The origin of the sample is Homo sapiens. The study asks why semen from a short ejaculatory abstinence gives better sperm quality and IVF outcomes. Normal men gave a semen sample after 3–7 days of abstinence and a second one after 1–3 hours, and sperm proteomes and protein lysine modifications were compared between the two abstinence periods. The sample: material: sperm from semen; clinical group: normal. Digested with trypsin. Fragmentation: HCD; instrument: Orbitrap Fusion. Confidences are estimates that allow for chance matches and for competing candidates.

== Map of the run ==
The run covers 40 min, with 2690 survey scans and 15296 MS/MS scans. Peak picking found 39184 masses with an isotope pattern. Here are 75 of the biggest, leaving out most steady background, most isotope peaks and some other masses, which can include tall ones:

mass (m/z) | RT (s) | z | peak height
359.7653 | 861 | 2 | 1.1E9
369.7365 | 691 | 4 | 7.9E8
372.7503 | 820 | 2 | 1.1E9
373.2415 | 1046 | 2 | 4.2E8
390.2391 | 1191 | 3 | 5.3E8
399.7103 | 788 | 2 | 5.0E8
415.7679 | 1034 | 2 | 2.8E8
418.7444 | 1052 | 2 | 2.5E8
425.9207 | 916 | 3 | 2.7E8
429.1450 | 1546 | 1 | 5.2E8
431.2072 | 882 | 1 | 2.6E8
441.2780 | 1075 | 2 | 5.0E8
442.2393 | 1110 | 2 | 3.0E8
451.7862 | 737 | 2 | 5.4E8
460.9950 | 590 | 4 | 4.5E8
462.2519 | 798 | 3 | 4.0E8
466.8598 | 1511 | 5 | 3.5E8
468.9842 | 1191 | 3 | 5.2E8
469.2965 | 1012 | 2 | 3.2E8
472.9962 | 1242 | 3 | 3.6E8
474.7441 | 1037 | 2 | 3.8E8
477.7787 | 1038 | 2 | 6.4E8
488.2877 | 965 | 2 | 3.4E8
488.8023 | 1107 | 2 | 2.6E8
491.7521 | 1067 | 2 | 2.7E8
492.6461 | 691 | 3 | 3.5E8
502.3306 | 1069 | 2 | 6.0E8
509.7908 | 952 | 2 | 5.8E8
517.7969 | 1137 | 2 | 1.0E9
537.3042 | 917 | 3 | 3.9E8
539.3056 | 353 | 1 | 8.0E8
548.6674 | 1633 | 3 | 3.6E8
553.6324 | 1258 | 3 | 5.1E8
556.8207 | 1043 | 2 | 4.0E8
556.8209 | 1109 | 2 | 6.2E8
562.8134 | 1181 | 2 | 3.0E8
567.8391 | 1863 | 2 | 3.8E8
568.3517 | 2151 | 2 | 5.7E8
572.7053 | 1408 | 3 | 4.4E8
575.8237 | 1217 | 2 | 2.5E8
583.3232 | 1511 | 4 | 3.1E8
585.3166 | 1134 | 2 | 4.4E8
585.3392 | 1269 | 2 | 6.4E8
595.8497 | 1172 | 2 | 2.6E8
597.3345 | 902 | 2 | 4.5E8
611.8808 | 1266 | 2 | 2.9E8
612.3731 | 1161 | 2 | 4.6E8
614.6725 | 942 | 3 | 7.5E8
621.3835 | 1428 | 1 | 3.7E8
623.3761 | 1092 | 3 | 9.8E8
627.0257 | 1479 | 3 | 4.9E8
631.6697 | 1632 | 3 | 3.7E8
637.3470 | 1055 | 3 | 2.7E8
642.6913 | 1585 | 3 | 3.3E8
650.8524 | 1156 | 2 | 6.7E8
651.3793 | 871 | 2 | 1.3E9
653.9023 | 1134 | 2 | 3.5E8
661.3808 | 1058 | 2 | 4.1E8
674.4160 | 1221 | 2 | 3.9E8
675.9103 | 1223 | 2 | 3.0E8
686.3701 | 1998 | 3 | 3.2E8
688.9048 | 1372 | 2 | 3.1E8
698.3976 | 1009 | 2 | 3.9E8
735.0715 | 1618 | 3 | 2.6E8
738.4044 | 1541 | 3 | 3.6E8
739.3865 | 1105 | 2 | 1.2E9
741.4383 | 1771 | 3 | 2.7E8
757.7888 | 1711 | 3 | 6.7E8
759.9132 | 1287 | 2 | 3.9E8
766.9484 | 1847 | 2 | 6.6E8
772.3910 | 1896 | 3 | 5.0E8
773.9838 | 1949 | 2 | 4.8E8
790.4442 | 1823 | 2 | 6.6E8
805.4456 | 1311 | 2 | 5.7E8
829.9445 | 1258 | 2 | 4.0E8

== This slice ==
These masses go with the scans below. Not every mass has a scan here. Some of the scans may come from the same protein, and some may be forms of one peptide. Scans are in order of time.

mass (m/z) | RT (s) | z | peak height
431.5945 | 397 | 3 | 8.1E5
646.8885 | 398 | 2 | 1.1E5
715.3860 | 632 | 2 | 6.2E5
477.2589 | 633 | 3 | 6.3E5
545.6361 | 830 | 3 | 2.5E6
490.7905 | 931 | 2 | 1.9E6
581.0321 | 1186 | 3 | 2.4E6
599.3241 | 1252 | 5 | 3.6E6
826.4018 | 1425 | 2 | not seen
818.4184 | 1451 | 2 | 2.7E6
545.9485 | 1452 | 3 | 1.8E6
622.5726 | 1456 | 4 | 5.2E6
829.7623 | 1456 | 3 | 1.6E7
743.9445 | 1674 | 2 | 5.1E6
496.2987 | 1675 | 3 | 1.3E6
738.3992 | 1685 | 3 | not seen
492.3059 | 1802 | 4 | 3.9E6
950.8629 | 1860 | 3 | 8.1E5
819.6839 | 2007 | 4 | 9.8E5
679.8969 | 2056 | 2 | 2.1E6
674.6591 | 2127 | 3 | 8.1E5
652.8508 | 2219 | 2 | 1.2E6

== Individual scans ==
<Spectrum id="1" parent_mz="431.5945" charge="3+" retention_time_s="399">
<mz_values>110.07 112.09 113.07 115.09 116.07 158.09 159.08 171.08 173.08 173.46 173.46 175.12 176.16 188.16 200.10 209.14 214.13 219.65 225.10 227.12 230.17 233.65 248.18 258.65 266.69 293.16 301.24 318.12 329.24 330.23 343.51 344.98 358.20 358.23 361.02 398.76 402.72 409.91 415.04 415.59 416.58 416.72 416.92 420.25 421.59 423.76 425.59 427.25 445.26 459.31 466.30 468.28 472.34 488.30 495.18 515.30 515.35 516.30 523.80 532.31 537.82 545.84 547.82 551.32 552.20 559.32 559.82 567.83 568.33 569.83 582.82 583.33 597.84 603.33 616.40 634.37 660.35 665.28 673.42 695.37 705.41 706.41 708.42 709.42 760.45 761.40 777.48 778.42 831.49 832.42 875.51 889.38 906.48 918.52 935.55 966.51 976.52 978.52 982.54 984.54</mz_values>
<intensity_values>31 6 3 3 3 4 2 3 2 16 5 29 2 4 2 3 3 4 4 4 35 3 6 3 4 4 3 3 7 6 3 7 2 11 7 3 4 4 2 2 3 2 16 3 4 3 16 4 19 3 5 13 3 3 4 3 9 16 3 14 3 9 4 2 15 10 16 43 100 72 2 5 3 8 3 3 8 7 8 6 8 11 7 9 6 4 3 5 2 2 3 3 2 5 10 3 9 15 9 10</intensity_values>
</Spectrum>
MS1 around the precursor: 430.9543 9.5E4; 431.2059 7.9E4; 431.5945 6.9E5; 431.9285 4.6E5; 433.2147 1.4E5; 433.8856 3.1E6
Peaks accounted for: 175.12 is y1; 266.69 is y2++; 777.48 is y5; 935.55 is y7; 468.28 is y7++; 358.23 is b1; 445.26 is b2; 516.30 is b3; 603.33 is b4; 660.35 is b5; 761.40 is b6; 158.09 is y1-NH3; 515.35 is y2-NH3; 616.40 is y3-NH3; 673.42 is y4-NH3; 760.45 is y5-NH3; 831.49 is y6-NH3; 918.52 is y7-NH3; 427.25 is b2-H2O; 551.32 is b7-NH3++; 330.23 is a1; 488.30 is a3; 425.59 is precursor-H2O+++; 112.09 is imm. R-NH3; 230.17 is cleaved tag
Call: [+229.1629]-QSASGTK[+229.1629]R
Posterior probability: 0.99
From: ATP-dependent 6-phosphofructokinase, platelet type (PFKP, Q01813) (or a close relative)

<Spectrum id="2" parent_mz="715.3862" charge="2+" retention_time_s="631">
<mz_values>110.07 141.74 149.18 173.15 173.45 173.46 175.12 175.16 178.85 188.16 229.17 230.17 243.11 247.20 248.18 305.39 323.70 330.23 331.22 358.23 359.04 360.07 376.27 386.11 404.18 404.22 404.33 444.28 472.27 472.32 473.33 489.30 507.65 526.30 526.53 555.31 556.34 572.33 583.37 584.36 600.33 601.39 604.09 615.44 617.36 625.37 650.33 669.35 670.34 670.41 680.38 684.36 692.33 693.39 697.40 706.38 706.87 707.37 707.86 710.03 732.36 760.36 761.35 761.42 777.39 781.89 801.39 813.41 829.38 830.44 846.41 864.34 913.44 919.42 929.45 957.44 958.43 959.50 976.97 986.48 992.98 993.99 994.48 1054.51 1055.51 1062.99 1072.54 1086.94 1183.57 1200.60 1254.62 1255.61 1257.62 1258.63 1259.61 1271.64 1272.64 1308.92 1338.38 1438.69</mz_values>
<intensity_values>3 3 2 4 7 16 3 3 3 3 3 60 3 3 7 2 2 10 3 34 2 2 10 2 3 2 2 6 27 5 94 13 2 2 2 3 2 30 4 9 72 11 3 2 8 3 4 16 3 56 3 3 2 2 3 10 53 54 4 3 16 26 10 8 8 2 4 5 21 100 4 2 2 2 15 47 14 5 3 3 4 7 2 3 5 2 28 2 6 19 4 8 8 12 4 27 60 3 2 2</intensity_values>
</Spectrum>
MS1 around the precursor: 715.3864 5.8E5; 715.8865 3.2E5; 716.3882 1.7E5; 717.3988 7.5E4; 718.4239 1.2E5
Peaks accounted for: 376.27 is y1; 473.33 is y2; 601.39 is y3; 761.42 is y4; 669.35 is b3; 829.38 is b4; 957.44 is b5; 1054.51 is b6; 584.36 is y3-NH3; 801.39 is a4; 929.45 is a5; 706.38 is precursor-H2O++; 706.87 is precursor-NH3++; 230.17 is cleaved tag; 707.37 is precursor-NH3++ isotope
Call: [+229.1629]-YFQ[+0.9840]C[+57.0215]QPK[+229.1629]
Posterior probability: 0.85
From: CAP-Gly domain-containing linker protein 1 (CLIP1, P30622)

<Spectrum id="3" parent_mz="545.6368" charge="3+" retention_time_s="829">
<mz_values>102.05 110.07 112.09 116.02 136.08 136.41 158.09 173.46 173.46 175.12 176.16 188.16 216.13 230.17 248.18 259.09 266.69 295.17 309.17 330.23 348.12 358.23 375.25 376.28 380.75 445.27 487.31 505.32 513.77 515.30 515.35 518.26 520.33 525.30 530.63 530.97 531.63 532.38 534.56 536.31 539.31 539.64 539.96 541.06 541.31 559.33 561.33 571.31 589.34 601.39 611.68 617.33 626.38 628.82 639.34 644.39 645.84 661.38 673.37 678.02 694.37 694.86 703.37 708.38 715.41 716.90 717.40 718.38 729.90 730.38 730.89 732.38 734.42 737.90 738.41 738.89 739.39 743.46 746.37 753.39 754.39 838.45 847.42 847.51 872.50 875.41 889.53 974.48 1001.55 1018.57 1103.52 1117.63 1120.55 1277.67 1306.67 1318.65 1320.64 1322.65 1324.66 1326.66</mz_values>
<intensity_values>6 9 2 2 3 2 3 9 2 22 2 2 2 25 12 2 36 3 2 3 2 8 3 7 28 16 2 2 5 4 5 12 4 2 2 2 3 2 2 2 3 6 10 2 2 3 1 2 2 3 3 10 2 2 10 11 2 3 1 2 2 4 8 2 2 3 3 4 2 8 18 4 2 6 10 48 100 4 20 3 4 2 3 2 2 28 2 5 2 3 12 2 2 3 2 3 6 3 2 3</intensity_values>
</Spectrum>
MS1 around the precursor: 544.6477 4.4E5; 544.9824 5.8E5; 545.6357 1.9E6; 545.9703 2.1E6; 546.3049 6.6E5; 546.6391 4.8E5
Peaks accounted for: 175.12 is y1; 532.38 is y2; 266.69 is y2++; 380.75 is y4++; 889.53 is y5; 445.27 is y5++; 1018.57 is y6; 1117.63 is y7; 559.33 is y7++; 1277.67 is y8; 639.34 is y8++; 358.23 is b1; 518.26 is b2; 617.33 is b3; 746.37 is b4; 875.41 is b5; 974.48 is b6; 1103.52 is b7; 730.89 is b8++; 158.09 is y1-NH3; 515.35 is y2-NH3; 644.39 is y3-NH3; 743.46 is y4-NH3; 872.50 is y5-NH3; 1001.55 is y6-NH3; 330.23 is a1; 589.34 is a3; 718.38 is a4; 847.42 is a5; 539.96 is precursor-NH3+++; 259.09 is int EE; 487.31 is int EK[+229.1629]; 715.41 is int EVEK[+229.1629]; 102.05 is imm. E; 112.09 is imm. R-NH3; 230.17 is cleaved tag
Call: [+229.1629]-QC[+57.0215]VEEVEK[+229.1629]R
Posterior probability: 0.99
From: Active breakpoint cluster region-related protein (ABR, Q12979)

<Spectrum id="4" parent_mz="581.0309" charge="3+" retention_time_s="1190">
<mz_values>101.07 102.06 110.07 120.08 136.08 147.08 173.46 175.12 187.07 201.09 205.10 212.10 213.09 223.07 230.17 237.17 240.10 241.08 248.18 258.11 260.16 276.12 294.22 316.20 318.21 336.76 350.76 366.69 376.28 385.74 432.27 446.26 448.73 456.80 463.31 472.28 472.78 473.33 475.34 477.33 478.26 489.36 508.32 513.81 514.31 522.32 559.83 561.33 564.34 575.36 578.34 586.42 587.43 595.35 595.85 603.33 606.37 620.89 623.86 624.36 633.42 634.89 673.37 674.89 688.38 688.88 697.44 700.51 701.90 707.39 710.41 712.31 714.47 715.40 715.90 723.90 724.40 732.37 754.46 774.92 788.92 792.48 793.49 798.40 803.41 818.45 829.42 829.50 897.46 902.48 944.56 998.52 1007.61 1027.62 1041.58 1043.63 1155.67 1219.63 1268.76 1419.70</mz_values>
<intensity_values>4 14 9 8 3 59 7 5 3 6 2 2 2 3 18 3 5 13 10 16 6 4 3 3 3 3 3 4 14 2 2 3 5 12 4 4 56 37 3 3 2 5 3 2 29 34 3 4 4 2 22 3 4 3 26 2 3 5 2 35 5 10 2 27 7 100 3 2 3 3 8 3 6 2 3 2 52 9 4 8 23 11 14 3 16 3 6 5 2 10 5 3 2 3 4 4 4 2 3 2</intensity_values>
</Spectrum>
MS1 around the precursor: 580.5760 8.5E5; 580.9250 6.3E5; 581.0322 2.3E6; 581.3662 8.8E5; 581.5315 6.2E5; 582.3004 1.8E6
Peaks accounted for: 376.28 is y1; 473.33 is y2; 237.17 is y2++; 586.42 is y3; 714.47 is y4; 829.50 is y5; 1041.58 is y7; 587.43 is b1; 294.22 is b1++; 700.51 is b2; 350.76 is b2++; 456.80 is b4++; 1027.62 is b5; 514.31 is b5++; 1155.67 is b6; 578.34 is b6++; 1268.76 is b7; 634.89 is b7++; 697.44 is y4-NH3; 575.36 is precursor-NH3+++; 101.07 is imm. Q; 230.17 is cleaved tag
Call: [+229.1629]-K[+229.1629]LPDDQIPK[+229.1629]
Posterior probability: 0.99
From: ATP-dependent 6-phosphofructokinase, platelet type (PFKP, Q01813)

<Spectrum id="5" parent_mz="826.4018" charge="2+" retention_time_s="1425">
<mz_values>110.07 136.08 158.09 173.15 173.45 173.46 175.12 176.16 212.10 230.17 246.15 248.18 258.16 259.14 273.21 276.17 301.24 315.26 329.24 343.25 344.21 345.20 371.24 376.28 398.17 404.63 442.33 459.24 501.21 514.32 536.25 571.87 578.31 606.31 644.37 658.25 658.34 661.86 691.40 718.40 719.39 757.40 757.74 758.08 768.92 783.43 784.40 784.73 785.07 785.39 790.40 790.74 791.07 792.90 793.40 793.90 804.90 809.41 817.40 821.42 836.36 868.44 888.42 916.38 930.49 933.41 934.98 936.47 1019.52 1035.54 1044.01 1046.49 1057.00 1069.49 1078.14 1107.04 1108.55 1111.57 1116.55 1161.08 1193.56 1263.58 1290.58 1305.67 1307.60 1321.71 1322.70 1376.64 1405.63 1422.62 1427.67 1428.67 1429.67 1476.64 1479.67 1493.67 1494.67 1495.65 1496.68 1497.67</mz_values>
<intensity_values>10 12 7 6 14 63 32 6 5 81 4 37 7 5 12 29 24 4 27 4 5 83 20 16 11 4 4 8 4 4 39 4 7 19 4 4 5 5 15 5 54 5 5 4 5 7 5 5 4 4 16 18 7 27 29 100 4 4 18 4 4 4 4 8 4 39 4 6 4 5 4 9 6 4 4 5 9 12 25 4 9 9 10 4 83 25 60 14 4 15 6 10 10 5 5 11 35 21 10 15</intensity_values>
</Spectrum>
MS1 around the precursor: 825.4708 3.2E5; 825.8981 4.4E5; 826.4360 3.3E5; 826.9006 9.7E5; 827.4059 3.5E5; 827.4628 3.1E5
Peaks accounted for: 175.12 is y1; 276.17 is y2; 536.25 is y4; 836.36 is y7; 933.41 is y8; 1046.49 is y9; 1193.56 is y10; 1307.60 is y11; 345.20 is b1; 459.24 is b2; 606.31 is b3; 719.39 is b4; 930.49 is b6; 1116.55 is b8; 1376.64 is b10; 158.09 is y1-NH3; 258.16 is y2-H2O; 259.14 is y2-NH3; 916.38 is y8-NH3; 1290.58 is y11-NH3; 578.31 is a3; 691.40 is a4; 817.40 is precursor-H2O++; 398.17 is int PNAD; 658.25 is int PNADME; 230.17 is cleaved tag
Call: [+229.1629]-N[+0.9840]NFLPNADMETR
Posterior probability: 0.99
From: Ubiquitin carboxyl-terminal hydrolase 9X (USP9X, Q93008)

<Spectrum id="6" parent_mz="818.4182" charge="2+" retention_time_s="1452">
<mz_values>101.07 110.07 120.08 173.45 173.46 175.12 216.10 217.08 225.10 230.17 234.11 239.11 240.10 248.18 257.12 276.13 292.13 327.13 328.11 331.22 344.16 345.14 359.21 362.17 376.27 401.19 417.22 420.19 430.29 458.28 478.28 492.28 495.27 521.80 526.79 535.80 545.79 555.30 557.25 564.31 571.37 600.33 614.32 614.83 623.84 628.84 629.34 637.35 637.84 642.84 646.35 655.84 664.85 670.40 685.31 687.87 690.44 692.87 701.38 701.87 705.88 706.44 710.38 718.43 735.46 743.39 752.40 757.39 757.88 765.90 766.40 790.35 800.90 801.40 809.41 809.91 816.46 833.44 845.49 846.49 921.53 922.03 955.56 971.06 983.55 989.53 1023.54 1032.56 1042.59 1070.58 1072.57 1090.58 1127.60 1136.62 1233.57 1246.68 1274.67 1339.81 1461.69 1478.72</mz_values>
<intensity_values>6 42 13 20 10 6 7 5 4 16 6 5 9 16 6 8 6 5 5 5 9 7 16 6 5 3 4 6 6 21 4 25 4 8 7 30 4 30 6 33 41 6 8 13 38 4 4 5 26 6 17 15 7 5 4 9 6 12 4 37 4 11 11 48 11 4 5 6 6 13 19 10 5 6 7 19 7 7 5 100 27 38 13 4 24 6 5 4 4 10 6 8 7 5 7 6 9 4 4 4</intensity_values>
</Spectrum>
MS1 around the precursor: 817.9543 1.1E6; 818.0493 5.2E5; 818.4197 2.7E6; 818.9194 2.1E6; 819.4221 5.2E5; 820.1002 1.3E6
Peaks accounted for: 234.11 is y2; 362.17 is y3; 790.35 is y7; 359.21 is b1; 458.28 is b2; 571.37 is b3; 718.43 is b4; 846.49 is b5; 983.55 is b6; 492.28 is b6++; 1070.58 is b7; 535.80 is b7++; 1127.60 is b8; 564.31 is b8++; 1274.67 is b9; 637.84 is b9++; 701.87 is b10++; 765.90 is b11++; 216.10 is y2-H2O; 217.08 is y2-NH3; 344.16 is y3-H2O; 345.14 is y3-NH3; 526.79 is b7-H2O++; 555.30 is b8-H2O++; 628.84 is b9-H2O++; 692.87 is b10-H2O++; 757.39 is b11-NH3++; 331.22 is a1; 430.29 is a2; 690.44 is a4; 955.56 is a6; 1042.59 is a7; 1246.68 is a9; 809.41 is precursor-H2O++; 809.91 is precursor-NH3++; 225.10 is int HS; 257.12 is int QQ; 276.13 is int FQ; 292.13 is int SGF; 420.19 is int SGFQ; 101.07 is imm. Q; 110.07 is imm. H; 120.08 is imm. F; 230.17 is cleaved tag; 629.34 is b9-H2O++ isotope; 757.88 is b11-NH3++ isotope; 766.40 is b11++ isotope
Call: [+229.1629]-EVLFQHSGFQQS
Posterior probability: 0.99
From: Phosphopantothenoylcysteine decarboxylase (PPCDC, Q96CD2)

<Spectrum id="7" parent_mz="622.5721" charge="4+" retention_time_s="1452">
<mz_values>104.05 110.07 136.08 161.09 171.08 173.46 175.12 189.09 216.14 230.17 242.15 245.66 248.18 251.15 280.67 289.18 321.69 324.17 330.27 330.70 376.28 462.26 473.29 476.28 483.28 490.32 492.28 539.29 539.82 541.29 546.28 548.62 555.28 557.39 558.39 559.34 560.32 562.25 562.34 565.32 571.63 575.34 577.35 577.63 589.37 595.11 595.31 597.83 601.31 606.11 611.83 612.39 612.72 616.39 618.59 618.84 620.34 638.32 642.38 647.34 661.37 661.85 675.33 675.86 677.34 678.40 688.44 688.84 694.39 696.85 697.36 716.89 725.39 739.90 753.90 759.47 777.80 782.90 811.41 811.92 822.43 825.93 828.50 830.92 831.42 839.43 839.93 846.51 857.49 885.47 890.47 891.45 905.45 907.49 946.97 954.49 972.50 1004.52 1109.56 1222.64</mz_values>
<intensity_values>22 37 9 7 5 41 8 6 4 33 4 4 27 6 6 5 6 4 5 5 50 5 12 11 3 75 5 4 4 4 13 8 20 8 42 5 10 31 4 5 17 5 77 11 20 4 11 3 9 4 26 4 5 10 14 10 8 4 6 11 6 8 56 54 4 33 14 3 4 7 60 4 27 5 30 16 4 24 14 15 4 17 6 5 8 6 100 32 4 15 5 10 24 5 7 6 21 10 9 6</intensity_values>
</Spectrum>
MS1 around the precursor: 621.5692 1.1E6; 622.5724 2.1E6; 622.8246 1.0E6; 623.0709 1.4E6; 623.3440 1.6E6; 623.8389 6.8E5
Peaks accounted for: 376.28 is y1; 490.32 is y2; 245.66 is y2++; 577.35 is y3; 289.18 is y3++; 678.40 is y4; 562.25 is b3; 675.33 is b4; 885.47 is b6; 972.50 is b7; 1109.56 is b8; 555.28 is b8++; 1222.64 is b9; 611.83 is b9++; 675.86 is b10++; 725.39 is b11++; 782.90 is b12++; 811.41 is b13++; 839.93 is b14++; 905.45 is b15++; 473.29 is y2-NH3; 559.34 is y3-H2O; 560.32 is y3-NH3; 280.67 is y3-NH3++; 661.37 is y4-NH3; 330.70 is y4-H2O++; 954.49 is b7-H2O; 546.28 is b8-H2O++; 830.92 is b14-H2O++; 831.42 is b14-NH3++; 946.97 is b16-H2O++; 647.34 is a4; 161.09 is int TS-CO; 171.08 is int TS-H2O; 189.09 is int TS; 242.15 is int LQ; 251.15 is int HL; 104.05 is imm. M; 110.07 is imm. H; 230.17 is cleaved tag; 811.92 is b13++ isotope
Call: [+229.1629]-DC[+57.0215]GIPLSHLQVDGGMTSNK[+229.1629]
Posterior probability: 0.99
From: Glycerol kinase (GK, P32189) (or a close relative)

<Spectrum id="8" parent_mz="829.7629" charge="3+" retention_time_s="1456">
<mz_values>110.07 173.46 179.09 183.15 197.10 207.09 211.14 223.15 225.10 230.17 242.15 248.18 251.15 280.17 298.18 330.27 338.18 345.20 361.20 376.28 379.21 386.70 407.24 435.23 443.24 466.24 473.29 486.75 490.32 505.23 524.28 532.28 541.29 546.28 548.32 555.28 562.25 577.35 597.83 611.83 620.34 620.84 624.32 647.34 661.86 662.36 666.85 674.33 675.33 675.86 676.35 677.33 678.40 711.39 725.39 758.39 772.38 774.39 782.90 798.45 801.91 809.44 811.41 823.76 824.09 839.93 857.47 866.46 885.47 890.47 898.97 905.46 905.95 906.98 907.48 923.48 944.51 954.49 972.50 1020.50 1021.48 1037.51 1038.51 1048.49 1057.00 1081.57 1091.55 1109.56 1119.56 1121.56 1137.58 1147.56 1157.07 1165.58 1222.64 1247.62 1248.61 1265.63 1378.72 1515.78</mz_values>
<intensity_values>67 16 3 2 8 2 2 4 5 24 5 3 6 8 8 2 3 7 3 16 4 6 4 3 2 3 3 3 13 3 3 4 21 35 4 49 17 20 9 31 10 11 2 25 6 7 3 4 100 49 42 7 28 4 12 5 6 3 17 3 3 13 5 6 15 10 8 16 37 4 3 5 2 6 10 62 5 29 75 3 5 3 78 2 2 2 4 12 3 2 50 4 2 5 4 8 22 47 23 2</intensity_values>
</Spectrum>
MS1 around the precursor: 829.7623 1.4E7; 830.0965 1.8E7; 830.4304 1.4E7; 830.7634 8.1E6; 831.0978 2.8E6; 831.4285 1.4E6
Same neutral mass as scan 7, at another charge and at about the same time. Recurring here: that scan's b11++, b12++, b13++, b14++, y1, y2, y3 and y4.
Peaks accounted for: 376.28 is y1; 490.32 is y2; 577.35 is y3; 678.40 is y4; 809.44 is y5; 866.46 is y6; 923.48 is y7; 1038.51 is y8; 1137.58 is y9; 1265.63 is y10; 1378.72 is y11; 1515.78 is y12; 758.39 is y12++; 801.91 is y13++; 906.98 is y15++; 345.20 is b1; 505.23 is b2; 562.25 is b3; 675.33 is b4; 772.38 is b5; 885.47 is b6; 972.50 is b7; 1109.56 is b8; 555.28 is b8++; 1222.64 is b9; 611.83 is b9++; 675.86 is b10++; 725.39 is b11++; 782.90 is b12++; 811.41 is b13++; 839.93 is b14++; 473.29 is y2-NH3; 1020.50 is y8-H2O; 1021.48 is y8-NH3; 1119.56 is y9-H2O; 1247.62 is y10-H2O; 1248.61 is y10-NH3; 624.32 is y10-H2O++; 954.49 is b7-H2O; 1091.55 is b8-H2O; 546.28 is b8-H2O++; 666.85 is b10-H2O++; 774.39 is b12-NH3++; 647.34 is a4; 857.47 is a6; 944.51 is a7; 1081.57 is a8; 823.76 is precursor-H2O+++; 824.09 is precursor-NH3+++; 183.15 is int IP-CO; 197.10 is int SH-CO; 207.09 is int SH-H2O; 211.14 is int IP; 223.15 is int HL-CO; 225.10 is int SH; 242.15 is int LQ; 251.15 is int HL; 280.17 is int PLS-H2O; 298.18 is int PLS; 338.18 is int LSH; 379.21 is int HLQ; 435.23 is int PLSH; 466.24 is int SHLQ; 548.32 is int PLSHL; 110.07 is imm. H; 230.17 is cleaved tag; 907.48 is y15++ isotope
Call: [+229.1629]-DC[+57.0215]GIPLSHLQVDGGMTSNK[+229.1629]
Posterior probability: 0.99
From: Glycerol kinase (GK, P32189) (or a close relative)

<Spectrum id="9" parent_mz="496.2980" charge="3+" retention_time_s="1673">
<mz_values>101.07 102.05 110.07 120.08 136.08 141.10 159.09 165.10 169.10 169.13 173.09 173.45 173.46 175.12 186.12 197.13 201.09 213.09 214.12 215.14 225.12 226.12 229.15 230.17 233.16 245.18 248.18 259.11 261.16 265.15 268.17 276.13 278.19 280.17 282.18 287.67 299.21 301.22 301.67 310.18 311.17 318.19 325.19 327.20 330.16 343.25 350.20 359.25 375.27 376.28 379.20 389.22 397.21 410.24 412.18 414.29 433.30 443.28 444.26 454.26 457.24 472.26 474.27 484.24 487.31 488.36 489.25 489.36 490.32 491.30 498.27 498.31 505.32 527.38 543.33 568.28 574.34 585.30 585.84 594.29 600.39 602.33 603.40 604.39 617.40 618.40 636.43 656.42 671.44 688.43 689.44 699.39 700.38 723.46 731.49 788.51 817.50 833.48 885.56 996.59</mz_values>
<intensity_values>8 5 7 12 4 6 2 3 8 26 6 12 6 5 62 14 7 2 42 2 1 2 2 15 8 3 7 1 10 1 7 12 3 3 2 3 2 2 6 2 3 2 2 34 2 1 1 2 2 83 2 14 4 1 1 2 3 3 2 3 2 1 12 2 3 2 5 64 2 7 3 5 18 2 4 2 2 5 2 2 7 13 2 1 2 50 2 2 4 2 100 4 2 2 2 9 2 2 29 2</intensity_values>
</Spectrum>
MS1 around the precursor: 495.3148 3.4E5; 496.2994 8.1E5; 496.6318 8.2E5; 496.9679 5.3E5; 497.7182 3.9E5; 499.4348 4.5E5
Peaks accounted for: 376.28 is y1; 489.36 is y2; 245.18 is y2++; 618.40 is y3; 689.44 is y4; 788.51 is y5; 885.56 is y6; 443.28 is y6++; 214.12 is b2; 327.20 is b3; 474.27 is b4; 602.33 is b5; 359.25 is y1-NH3; 600.39 is y3-H2O; 996.59 is y7-NH3; 498.31 is y7-H2O++; 310.18 is b3-NH3; 457.24 is b4-NH3; 186.12 is a2; 299.21 is a3; 574.34 is a5; 169.13 is int PV-CO; 173.09 is int AE-CO; 197.13 is int PV; 201.09 is int AE; 226.12 is int QP; 233.16 is int IF-CO; 261.16 is int IF; 268.17 is int PVA; 276.13 is int FQ; 325.19 is int QPV; 389.22 is int IFQ; 397.21 is int PVAE; 472.26 is int FQPV; 101.07 is imm. Q; 102.05 is imm. E; 120.08 is imm. F; 230.17 is cleaved tag
Call: NVIFQPVAELK[+229.1629]
Posterior probability: 0.99
From: ATP-dependent 6-phosphofructokinase, platelet type (PFKP, Q01813)

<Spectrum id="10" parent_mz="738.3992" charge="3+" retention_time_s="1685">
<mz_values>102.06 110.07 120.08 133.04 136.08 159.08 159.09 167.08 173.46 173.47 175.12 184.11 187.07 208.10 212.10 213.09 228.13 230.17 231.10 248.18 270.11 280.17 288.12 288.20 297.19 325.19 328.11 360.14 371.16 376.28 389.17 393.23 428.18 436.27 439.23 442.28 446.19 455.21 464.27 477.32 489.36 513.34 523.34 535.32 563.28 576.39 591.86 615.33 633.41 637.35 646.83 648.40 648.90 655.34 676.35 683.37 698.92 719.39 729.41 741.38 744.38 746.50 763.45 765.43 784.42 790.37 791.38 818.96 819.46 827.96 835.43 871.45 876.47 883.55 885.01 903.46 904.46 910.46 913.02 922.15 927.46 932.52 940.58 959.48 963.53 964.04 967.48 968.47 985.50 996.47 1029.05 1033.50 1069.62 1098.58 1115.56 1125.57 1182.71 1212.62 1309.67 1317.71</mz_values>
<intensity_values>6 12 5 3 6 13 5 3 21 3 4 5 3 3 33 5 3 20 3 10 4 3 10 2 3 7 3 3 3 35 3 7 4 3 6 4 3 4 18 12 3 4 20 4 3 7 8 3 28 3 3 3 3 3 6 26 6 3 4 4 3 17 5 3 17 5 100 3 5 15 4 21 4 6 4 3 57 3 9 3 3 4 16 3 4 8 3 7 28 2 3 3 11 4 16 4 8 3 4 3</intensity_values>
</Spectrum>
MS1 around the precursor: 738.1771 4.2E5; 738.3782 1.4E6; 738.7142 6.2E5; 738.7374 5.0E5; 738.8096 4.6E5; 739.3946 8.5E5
Peaks accounted for: 376.28 is y1; 477.32 is y2; 576.39 is y3; 633.41 is y4; 746.50 is y5; 883.55 is y6; 442.28 is y6++; 940.58 is y7; 1069.62 is y8; 535.32 is y8++; 1182.71 is y9; 591.86 is y9++; 648.40 is y10++; 698.92 is y11++; 763.45 is y12++; 827.96 is y13++; 913.02 is y15++; 963.53 is y16++; 159.08 is b2; 288.12 is b3; 389.17 is b4; 446.19 is b5; 818.96 is y13-H2O++; 270.11 is b3-H2O; 371.16 is b4-H2O; 428.18 is b5-H2O; 910.46 is b18-H2O++; 360.14 is int EET; 102.06 is imm. E; 110.07 is imm. H; 230.17 is cleaved tag; 648.90 is y10++ isotope; 819.46 is y13-H2O++ isotope; 964.04 is y16++ isotope
Call: TGETGIEETILEGHLGVTK[+229.1629]
Posterior probability: 0.99
From: Ubiquitin carboxyl-terminal hydrolase 9X (USP9X, Q93008)

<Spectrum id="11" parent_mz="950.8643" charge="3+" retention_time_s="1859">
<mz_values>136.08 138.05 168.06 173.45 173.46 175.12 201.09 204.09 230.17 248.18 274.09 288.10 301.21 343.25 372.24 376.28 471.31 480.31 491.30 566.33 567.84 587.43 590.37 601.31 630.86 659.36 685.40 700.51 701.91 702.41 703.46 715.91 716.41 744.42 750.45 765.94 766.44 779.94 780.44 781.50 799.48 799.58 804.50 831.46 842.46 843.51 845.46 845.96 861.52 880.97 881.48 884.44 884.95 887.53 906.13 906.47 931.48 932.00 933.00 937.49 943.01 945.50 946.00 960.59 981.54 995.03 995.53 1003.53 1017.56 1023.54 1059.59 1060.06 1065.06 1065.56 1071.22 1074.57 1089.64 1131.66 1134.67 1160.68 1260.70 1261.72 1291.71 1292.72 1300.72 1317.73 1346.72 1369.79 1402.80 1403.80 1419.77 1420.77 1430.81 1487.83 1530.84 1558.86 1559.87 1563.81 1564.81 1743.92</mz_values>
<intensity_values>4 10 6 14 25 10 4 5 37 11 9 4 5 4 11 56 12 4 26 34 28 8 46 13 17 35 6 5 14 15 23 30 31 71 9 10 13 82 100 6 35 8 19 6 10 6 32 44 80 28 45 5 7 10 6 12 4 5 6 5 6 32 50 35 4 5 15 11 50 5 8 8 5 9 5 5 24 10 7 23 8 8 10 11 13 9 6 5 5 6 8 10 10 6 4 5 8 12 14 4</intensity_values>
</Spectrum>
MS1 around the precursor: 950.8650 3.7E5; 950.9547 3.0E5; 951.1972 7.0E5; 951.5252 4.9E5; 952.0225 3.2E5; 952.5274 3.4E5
Peaks accounted for: 376.28 is y1; 491.30 is y2; 590.37 is y3; 703.46 is y4; 804.50 is y5; 861.52 is y6; 960.59 is y7; 1089.64 is y8; 1160.68 is y9; 1291.71 is y10; 1419.77 is y12; 587.43 is b1; 700.51 is b2; 799.58 is b3; 480.31 is b4++; 1131.66 is b6; 566.33 is b6++; 1260.70 is b7; 630.86 is b7++; 1317.73 is b8; 659.36 is b8++; 1430.81 is b9; 715.91 is b9++; 1487.83 is b10; 744.42 is b10++; 1558.86 is b11; 779.94 is b11++; 845.46 is b12++; 880.97 is b13++; 945.50 is b14++; 995.03 is b15++; 1023.54 is b16++; 843.51 is y6-H2O; 1743.92 is b13-NH3; 1065.06 is b17-H2O++; 201.09 is int AE; 230.17 is cleaved tag; 716.41 is b9++ isotope; 780.44 is b11++ isotope; 845.96 is b12++ isotope; 881.48 is b13++ isotope; 946.00 is b14++ isotope; 995.53 is b15++ isotope; 1065.56 is b17-H2O++ isotope; 1292.72 is y10 isotope; 1420.77 is y12 isotope; 1559.87 is b11 isotope
Call: [+229.1629]-K[+229.1629]LVC[+57.0215]GDEGLGAMAEVGTIVDK[+229.1629] as its M+1 isotope
Posterior probability: 0.99
From: Phosphopantothenoylcysteine decarboxylase (PPCDC, Q96CD2)

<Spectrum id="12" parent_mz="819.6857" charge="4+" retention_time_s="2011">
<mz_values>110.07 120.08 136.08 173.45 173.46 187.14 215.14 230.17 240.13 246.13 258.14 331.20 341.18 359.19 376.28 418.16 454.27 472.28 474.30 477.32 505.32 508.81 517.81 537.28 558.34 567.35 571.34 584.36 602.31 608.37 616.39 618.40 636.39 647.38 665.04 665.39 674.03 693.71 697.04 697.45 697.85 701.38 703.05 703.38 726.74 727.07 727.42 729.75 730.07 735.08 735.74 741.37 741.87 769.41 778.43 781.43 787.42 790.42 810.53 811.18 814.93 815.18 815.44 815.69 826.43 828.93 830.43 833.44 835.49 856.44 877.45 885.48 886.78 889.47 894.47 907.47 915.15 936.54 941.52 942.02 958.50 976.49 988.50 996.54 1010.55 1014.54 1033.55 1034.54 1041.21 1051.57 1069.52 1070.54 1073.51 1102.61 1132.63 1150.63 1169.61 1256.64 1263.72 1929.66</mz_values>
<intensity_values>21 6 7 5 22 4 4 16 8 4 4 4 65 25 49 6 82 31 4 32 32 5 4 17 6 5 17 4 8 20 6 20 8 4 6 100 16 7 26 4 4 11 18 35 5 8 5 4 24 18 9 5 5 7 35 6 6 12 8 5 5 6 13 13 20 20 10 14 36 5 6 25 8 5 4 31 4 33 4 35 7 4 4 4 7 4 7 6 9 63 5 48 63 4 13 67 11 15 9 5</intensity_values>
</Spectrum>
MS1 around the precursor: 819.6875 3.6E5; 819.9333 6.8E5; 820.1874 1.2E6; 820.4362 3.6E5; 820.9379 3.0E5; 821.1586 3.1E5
Peaks accounted for: 376.28 is y1; 505.32 is y2; 618.40 is y3; 778.43 is y4; 907.47 is y5; 1070.54 is y6; 1169.61 is y7; 1256.64 is y8; 735.08 is y14+++; 602.31 is b3; 701.38 is b4; 830.43 is b5; 1073.51 is b7; 828.93 is b10++; 885.48 is b11++; 942.02 is b12++; 1010.55 is b13++; 674.03 is b13+++; 703.05 is b14+++; 790.42 is b16+++; 833.44 is b17+++; 886.78 is b18+++; 889.47 is y5-H2O; 815.18 is precursor-H2O++++; 815.44 is precursor-NH3++++; 584.36 is int PK[+229.1629]E; 697.45 is int PK[+229.1629]EI; 810.53 is int PK[+229.1629]EIL; 110.07 is imm. H; 136.08 is imm. Y; 230.17 is cleaved tag; 703.38 is b14+++ isotope; 815.69 is precursor-NH3++++ isotope
Call: [+229.1629]-EGWVEQDPK[+229.1629]EILHSVYEC[+57.0215]IEK[+229.1629]
Posterior probability: 0.99
From: Glycerol kinase (GK, P32189) (or a close relative)

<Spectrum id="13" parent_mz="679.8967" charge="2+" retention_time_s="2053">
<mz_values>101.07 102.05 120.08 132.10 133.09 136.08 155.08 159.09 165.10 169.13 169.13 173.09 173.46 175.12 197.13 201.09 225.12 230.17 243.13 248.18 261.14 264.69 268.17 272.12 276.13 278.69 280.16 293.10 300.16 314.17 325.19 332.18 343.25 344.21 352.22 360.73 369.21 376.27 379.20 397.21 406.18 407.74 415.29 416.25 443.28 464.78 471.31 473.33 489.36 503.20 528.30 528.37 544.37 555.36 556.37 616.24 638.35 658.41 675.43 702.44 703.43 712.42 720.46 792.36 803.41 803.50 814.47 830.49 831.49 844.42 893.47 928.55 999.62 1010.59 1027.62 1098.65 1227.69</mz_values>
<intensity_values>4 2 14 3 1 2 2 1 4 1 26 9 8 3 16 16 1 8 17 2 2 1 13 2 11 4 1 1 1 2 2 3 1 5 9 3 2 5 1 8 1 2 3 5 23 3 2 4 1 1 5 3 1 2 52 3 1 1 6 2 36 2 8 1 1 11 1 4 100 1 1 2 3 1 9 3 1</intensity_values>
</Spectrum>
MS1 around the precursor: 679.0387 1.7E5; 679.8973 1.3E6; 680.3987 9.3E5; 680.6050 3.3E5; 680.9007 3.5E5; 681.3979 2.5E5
Peaks accounted for: 132.10 is y1; 261.14 is y2; 332.18 is y3; 528.30 is y5; 344.21 is b1; 443.28 is b2; 556.37 is b3; 703.43 is b4; 831.49 is b5; 928.55 is b6; 1027.62 is b7; 1098.65 is b8; 1227.69 is b9; 243.13 is y2-H2O; 314.17 is y3-H2O; 638.35 is y6-H2O; 814.47 is b5-NH3; 1010.59 is b7-NH3; 415.29 is a2; 528.37 is a3; 803.50 is a5; 999.62 is a7; 169.13 is int PV-CO; 173.09 is int AE-CO; 197.13 is int PV; 201.09 is int AE; 268.17 is int PVA; 276.13 is int FQ; 300.16 is int VAE; 325.19 is int QPV; 397.21 is int PVAE; 101.07 is imm. Q; 102.05 is imm. E; 120.08 is imm. F; 230.17 is cleaved tag
Call: [+229.1629]-NVIFQPVAEL
Posterior probability: 0.99
From: ATP-dependent 6-phosphofructokinase, platelet type (PFKP, Q01813)

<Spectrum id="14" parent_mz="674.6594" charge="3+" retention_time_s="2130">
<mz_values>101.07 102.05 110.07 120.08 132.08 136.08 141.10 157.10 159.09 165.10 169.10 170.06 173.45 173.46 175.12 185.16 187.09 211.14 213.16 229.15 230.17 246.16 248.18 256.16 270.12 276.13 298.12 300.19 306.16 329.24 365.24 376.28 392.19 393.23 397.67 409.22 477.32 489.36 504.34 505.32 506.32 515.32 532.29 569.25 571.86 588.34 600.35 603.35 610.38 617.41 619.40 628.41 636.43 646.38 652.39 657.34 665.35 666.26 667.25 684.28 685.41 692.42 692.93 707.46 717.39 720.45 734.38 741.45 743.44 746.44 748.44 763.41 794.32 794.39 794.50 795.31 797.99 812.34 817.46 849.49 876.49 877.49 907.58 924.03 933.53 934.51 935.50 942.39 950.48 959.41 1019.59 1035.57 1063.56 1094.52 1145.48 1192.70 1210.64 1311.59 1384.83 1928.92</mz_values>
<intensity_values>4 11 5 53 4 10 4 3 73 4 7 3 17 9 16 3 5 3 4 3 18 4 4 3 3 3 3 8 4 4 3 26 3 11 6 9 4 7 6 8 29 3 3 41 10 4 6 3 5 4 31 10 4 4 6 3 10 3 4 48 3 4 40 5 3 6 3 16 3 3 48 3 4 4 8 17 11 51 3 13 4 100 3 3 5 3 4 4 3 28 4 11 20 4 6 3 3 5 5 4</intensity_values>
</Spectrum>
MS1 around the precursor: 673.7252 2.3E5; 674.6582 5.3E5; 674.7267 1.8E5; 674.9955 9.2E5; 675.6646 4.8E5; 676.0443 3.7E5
Peaks accounted for: -
Call: no confident match

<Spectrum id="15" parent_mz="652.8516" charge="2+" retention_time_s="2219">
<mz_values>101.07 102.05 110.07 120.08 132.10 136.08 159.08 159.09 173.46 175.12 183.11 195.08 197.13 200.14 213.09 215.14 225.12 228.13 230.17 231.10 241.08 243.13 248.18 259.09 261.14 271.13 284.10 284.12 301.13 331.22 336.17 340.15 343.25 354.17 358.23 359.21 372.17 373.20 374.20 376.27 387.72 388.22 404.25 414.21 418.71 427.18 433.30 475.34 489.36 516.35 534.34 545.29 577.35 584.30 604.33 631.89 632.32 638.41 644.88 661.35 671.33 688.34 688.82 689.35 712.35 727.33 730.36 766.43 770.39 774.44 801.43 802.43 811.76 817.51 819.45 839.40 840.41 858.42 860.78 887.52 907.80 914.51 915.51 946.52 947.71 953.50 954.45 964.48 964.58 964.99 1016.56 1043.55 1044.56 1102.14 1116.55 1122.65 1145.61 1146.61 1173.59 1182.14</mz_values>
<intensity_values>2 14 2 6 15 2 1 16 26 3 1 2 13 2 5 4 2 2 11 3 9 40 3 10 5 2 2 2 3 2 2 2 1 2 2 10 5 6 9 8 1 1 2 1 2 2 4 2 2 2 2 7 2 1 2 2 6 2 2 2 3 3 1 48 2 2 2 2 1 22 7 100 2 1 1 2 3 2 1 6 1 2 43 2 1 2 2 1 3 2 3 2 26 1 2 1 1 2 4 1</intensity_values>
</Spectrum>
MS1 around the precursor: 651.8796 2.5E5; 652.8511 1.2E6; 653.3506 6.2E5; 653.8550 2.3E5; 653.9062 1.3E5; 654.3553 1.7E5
Peaks accounted for: 132.10 is y1; 261.14 is y2; 359.21 is b1; 545.29 is b2; 632.32 is b3; 689.35 is b4; 802.43 is b5; 915.51 is b6; 1044.56 is b7; 243.13 is y2-H2O; 372.17 is y3-H2O; 671.33 is b4-H2O; 331.22 is a1; 604.33 is a3; 661.35 is a4; 774.44 is a5; 887.52 is a6; 1016.56 is a7; 231.10 is int EE-CO; 241.08 is int EE-H2O; 259.09 is int EE; 102.05 is imm. E; 159.09 is imm. W; 230.17 is cleaved tag
Call: [+229.1629]-EWSGLLEEL
Posterior probability: 0.99
From: ATP-dependent 6-phosphofructokinase, platelet type (PFKP, Q01813)

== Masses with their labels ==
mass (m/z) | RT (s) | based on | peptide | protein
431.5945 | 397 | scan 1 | [+229.1629]-QSASGTK[+229.1629]R | PFKP (or a close relative)
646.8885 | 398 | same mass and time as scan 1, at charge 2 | [+229.1629]-QSASGTK[+229.1629]R | PFKP (or a close relative)
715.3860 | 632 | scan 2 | [+229.1629]-YFQ[+0.9840]C[+57.0215]QPK[+229.1629] | CLIP1
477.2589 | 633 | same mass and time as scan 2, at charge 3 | [+229.1629]-YFQ[+0.9840]C[+57.0215]QPK[+229.1629] | CLIP1
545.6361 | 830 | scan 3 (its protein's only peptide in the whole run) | [+229.1629]-QC[+57.0215]VEEVEK[+229.1629]R | ABR (rests on one peptide)
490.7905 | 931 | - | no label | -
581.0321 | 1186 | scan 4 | [+229.1629]-K[+229.1629]LPDDQIPK[+229.1629] | PFKP
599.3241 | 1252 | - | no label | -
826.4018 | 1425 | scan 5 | [+229.1629]-N[+0.9840]NFLPNADMETR | USP9X
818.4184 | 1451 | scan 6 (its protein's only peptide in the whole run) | [+229.1629]-EVLFQHSGFQQS | PPCDC (rests on one peptide)
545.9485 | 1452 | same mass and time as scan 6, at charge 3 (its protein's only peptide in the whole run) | [+229.1629]-EVLFQHSGFQQS | PPCDC (rests on one peptide)
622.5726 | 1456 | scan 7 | [+229.1629]-DC[+57.0215]GIPLSHLQVDGGMTSNK[+229.1629] | GK (or a close relative)
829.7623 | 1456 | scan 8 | [+229.1629]-DC[+57.0215]GIPLSHLQVDGGMTSNK[+229.1629] | GK (or a close relative)
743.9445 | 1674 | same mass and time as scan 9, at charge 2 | NVIFQPVAELK[+229.1629] | PFKP
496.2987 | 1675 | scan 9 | NVIFQPVAELK[+229.1629] | PFKP
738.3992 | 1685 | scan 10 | TGETGIEETILEGHLGVTK[+229.1629] | USP9X
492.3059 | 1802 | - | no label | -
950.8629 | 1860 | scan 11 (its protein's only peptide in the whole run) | [+229.1629]-K[+229.1629]LVC[+57.0215]GDEGLGAMAEVGTIVDK[+229.1629] as its M+1 isotope | PPCDC (rests on one peptide)
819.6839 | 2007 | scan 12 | [+229.1629]-EGWVEQDPK[+229.1629]EILHSVYEC[+57.0215]IEK[+229.1629] | GK (or a close relative)
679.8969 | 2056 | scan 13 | [+229.1629]-NVIFQPVAEL | PFKP
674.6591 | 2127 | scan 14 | no label | -
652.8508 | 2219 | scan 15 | [+229.1629]-EWSGLLEEL | PFKP

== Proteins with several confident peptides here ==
- Scans 1, 4, 9, 13 and 15: 5 peptides of ATP-dependent 6-phosphofructokinase, platelet type (PFKP, Q01813). These scans cover residues 140-148, 400-408, 568-575 and 726-736 of its 784 residues. 1 of the peptides could also come from a close relative.
- Scans 5 and 10: 2 peptides of Ubiquitin carboxyl-terminal hydrolase 9X (USP9X, Q93008). These scans cover residues 1133-1144 and 1417-1435 of its 2554 residues.
- Scans 6 and 11: 2 peptides of Phosphopantothenoylcysteine decarboxylase (PPCDC, Q96CD2). These scans cover residues 170-190 and 193-204 of its 204 residues.
- Scans 7, 8 and 12: 2 peptides of Glycerol kinase (GK, P32189). These scans cover residues 50-70 and 420-438 of its 559 residues. Each could also come from a close relative.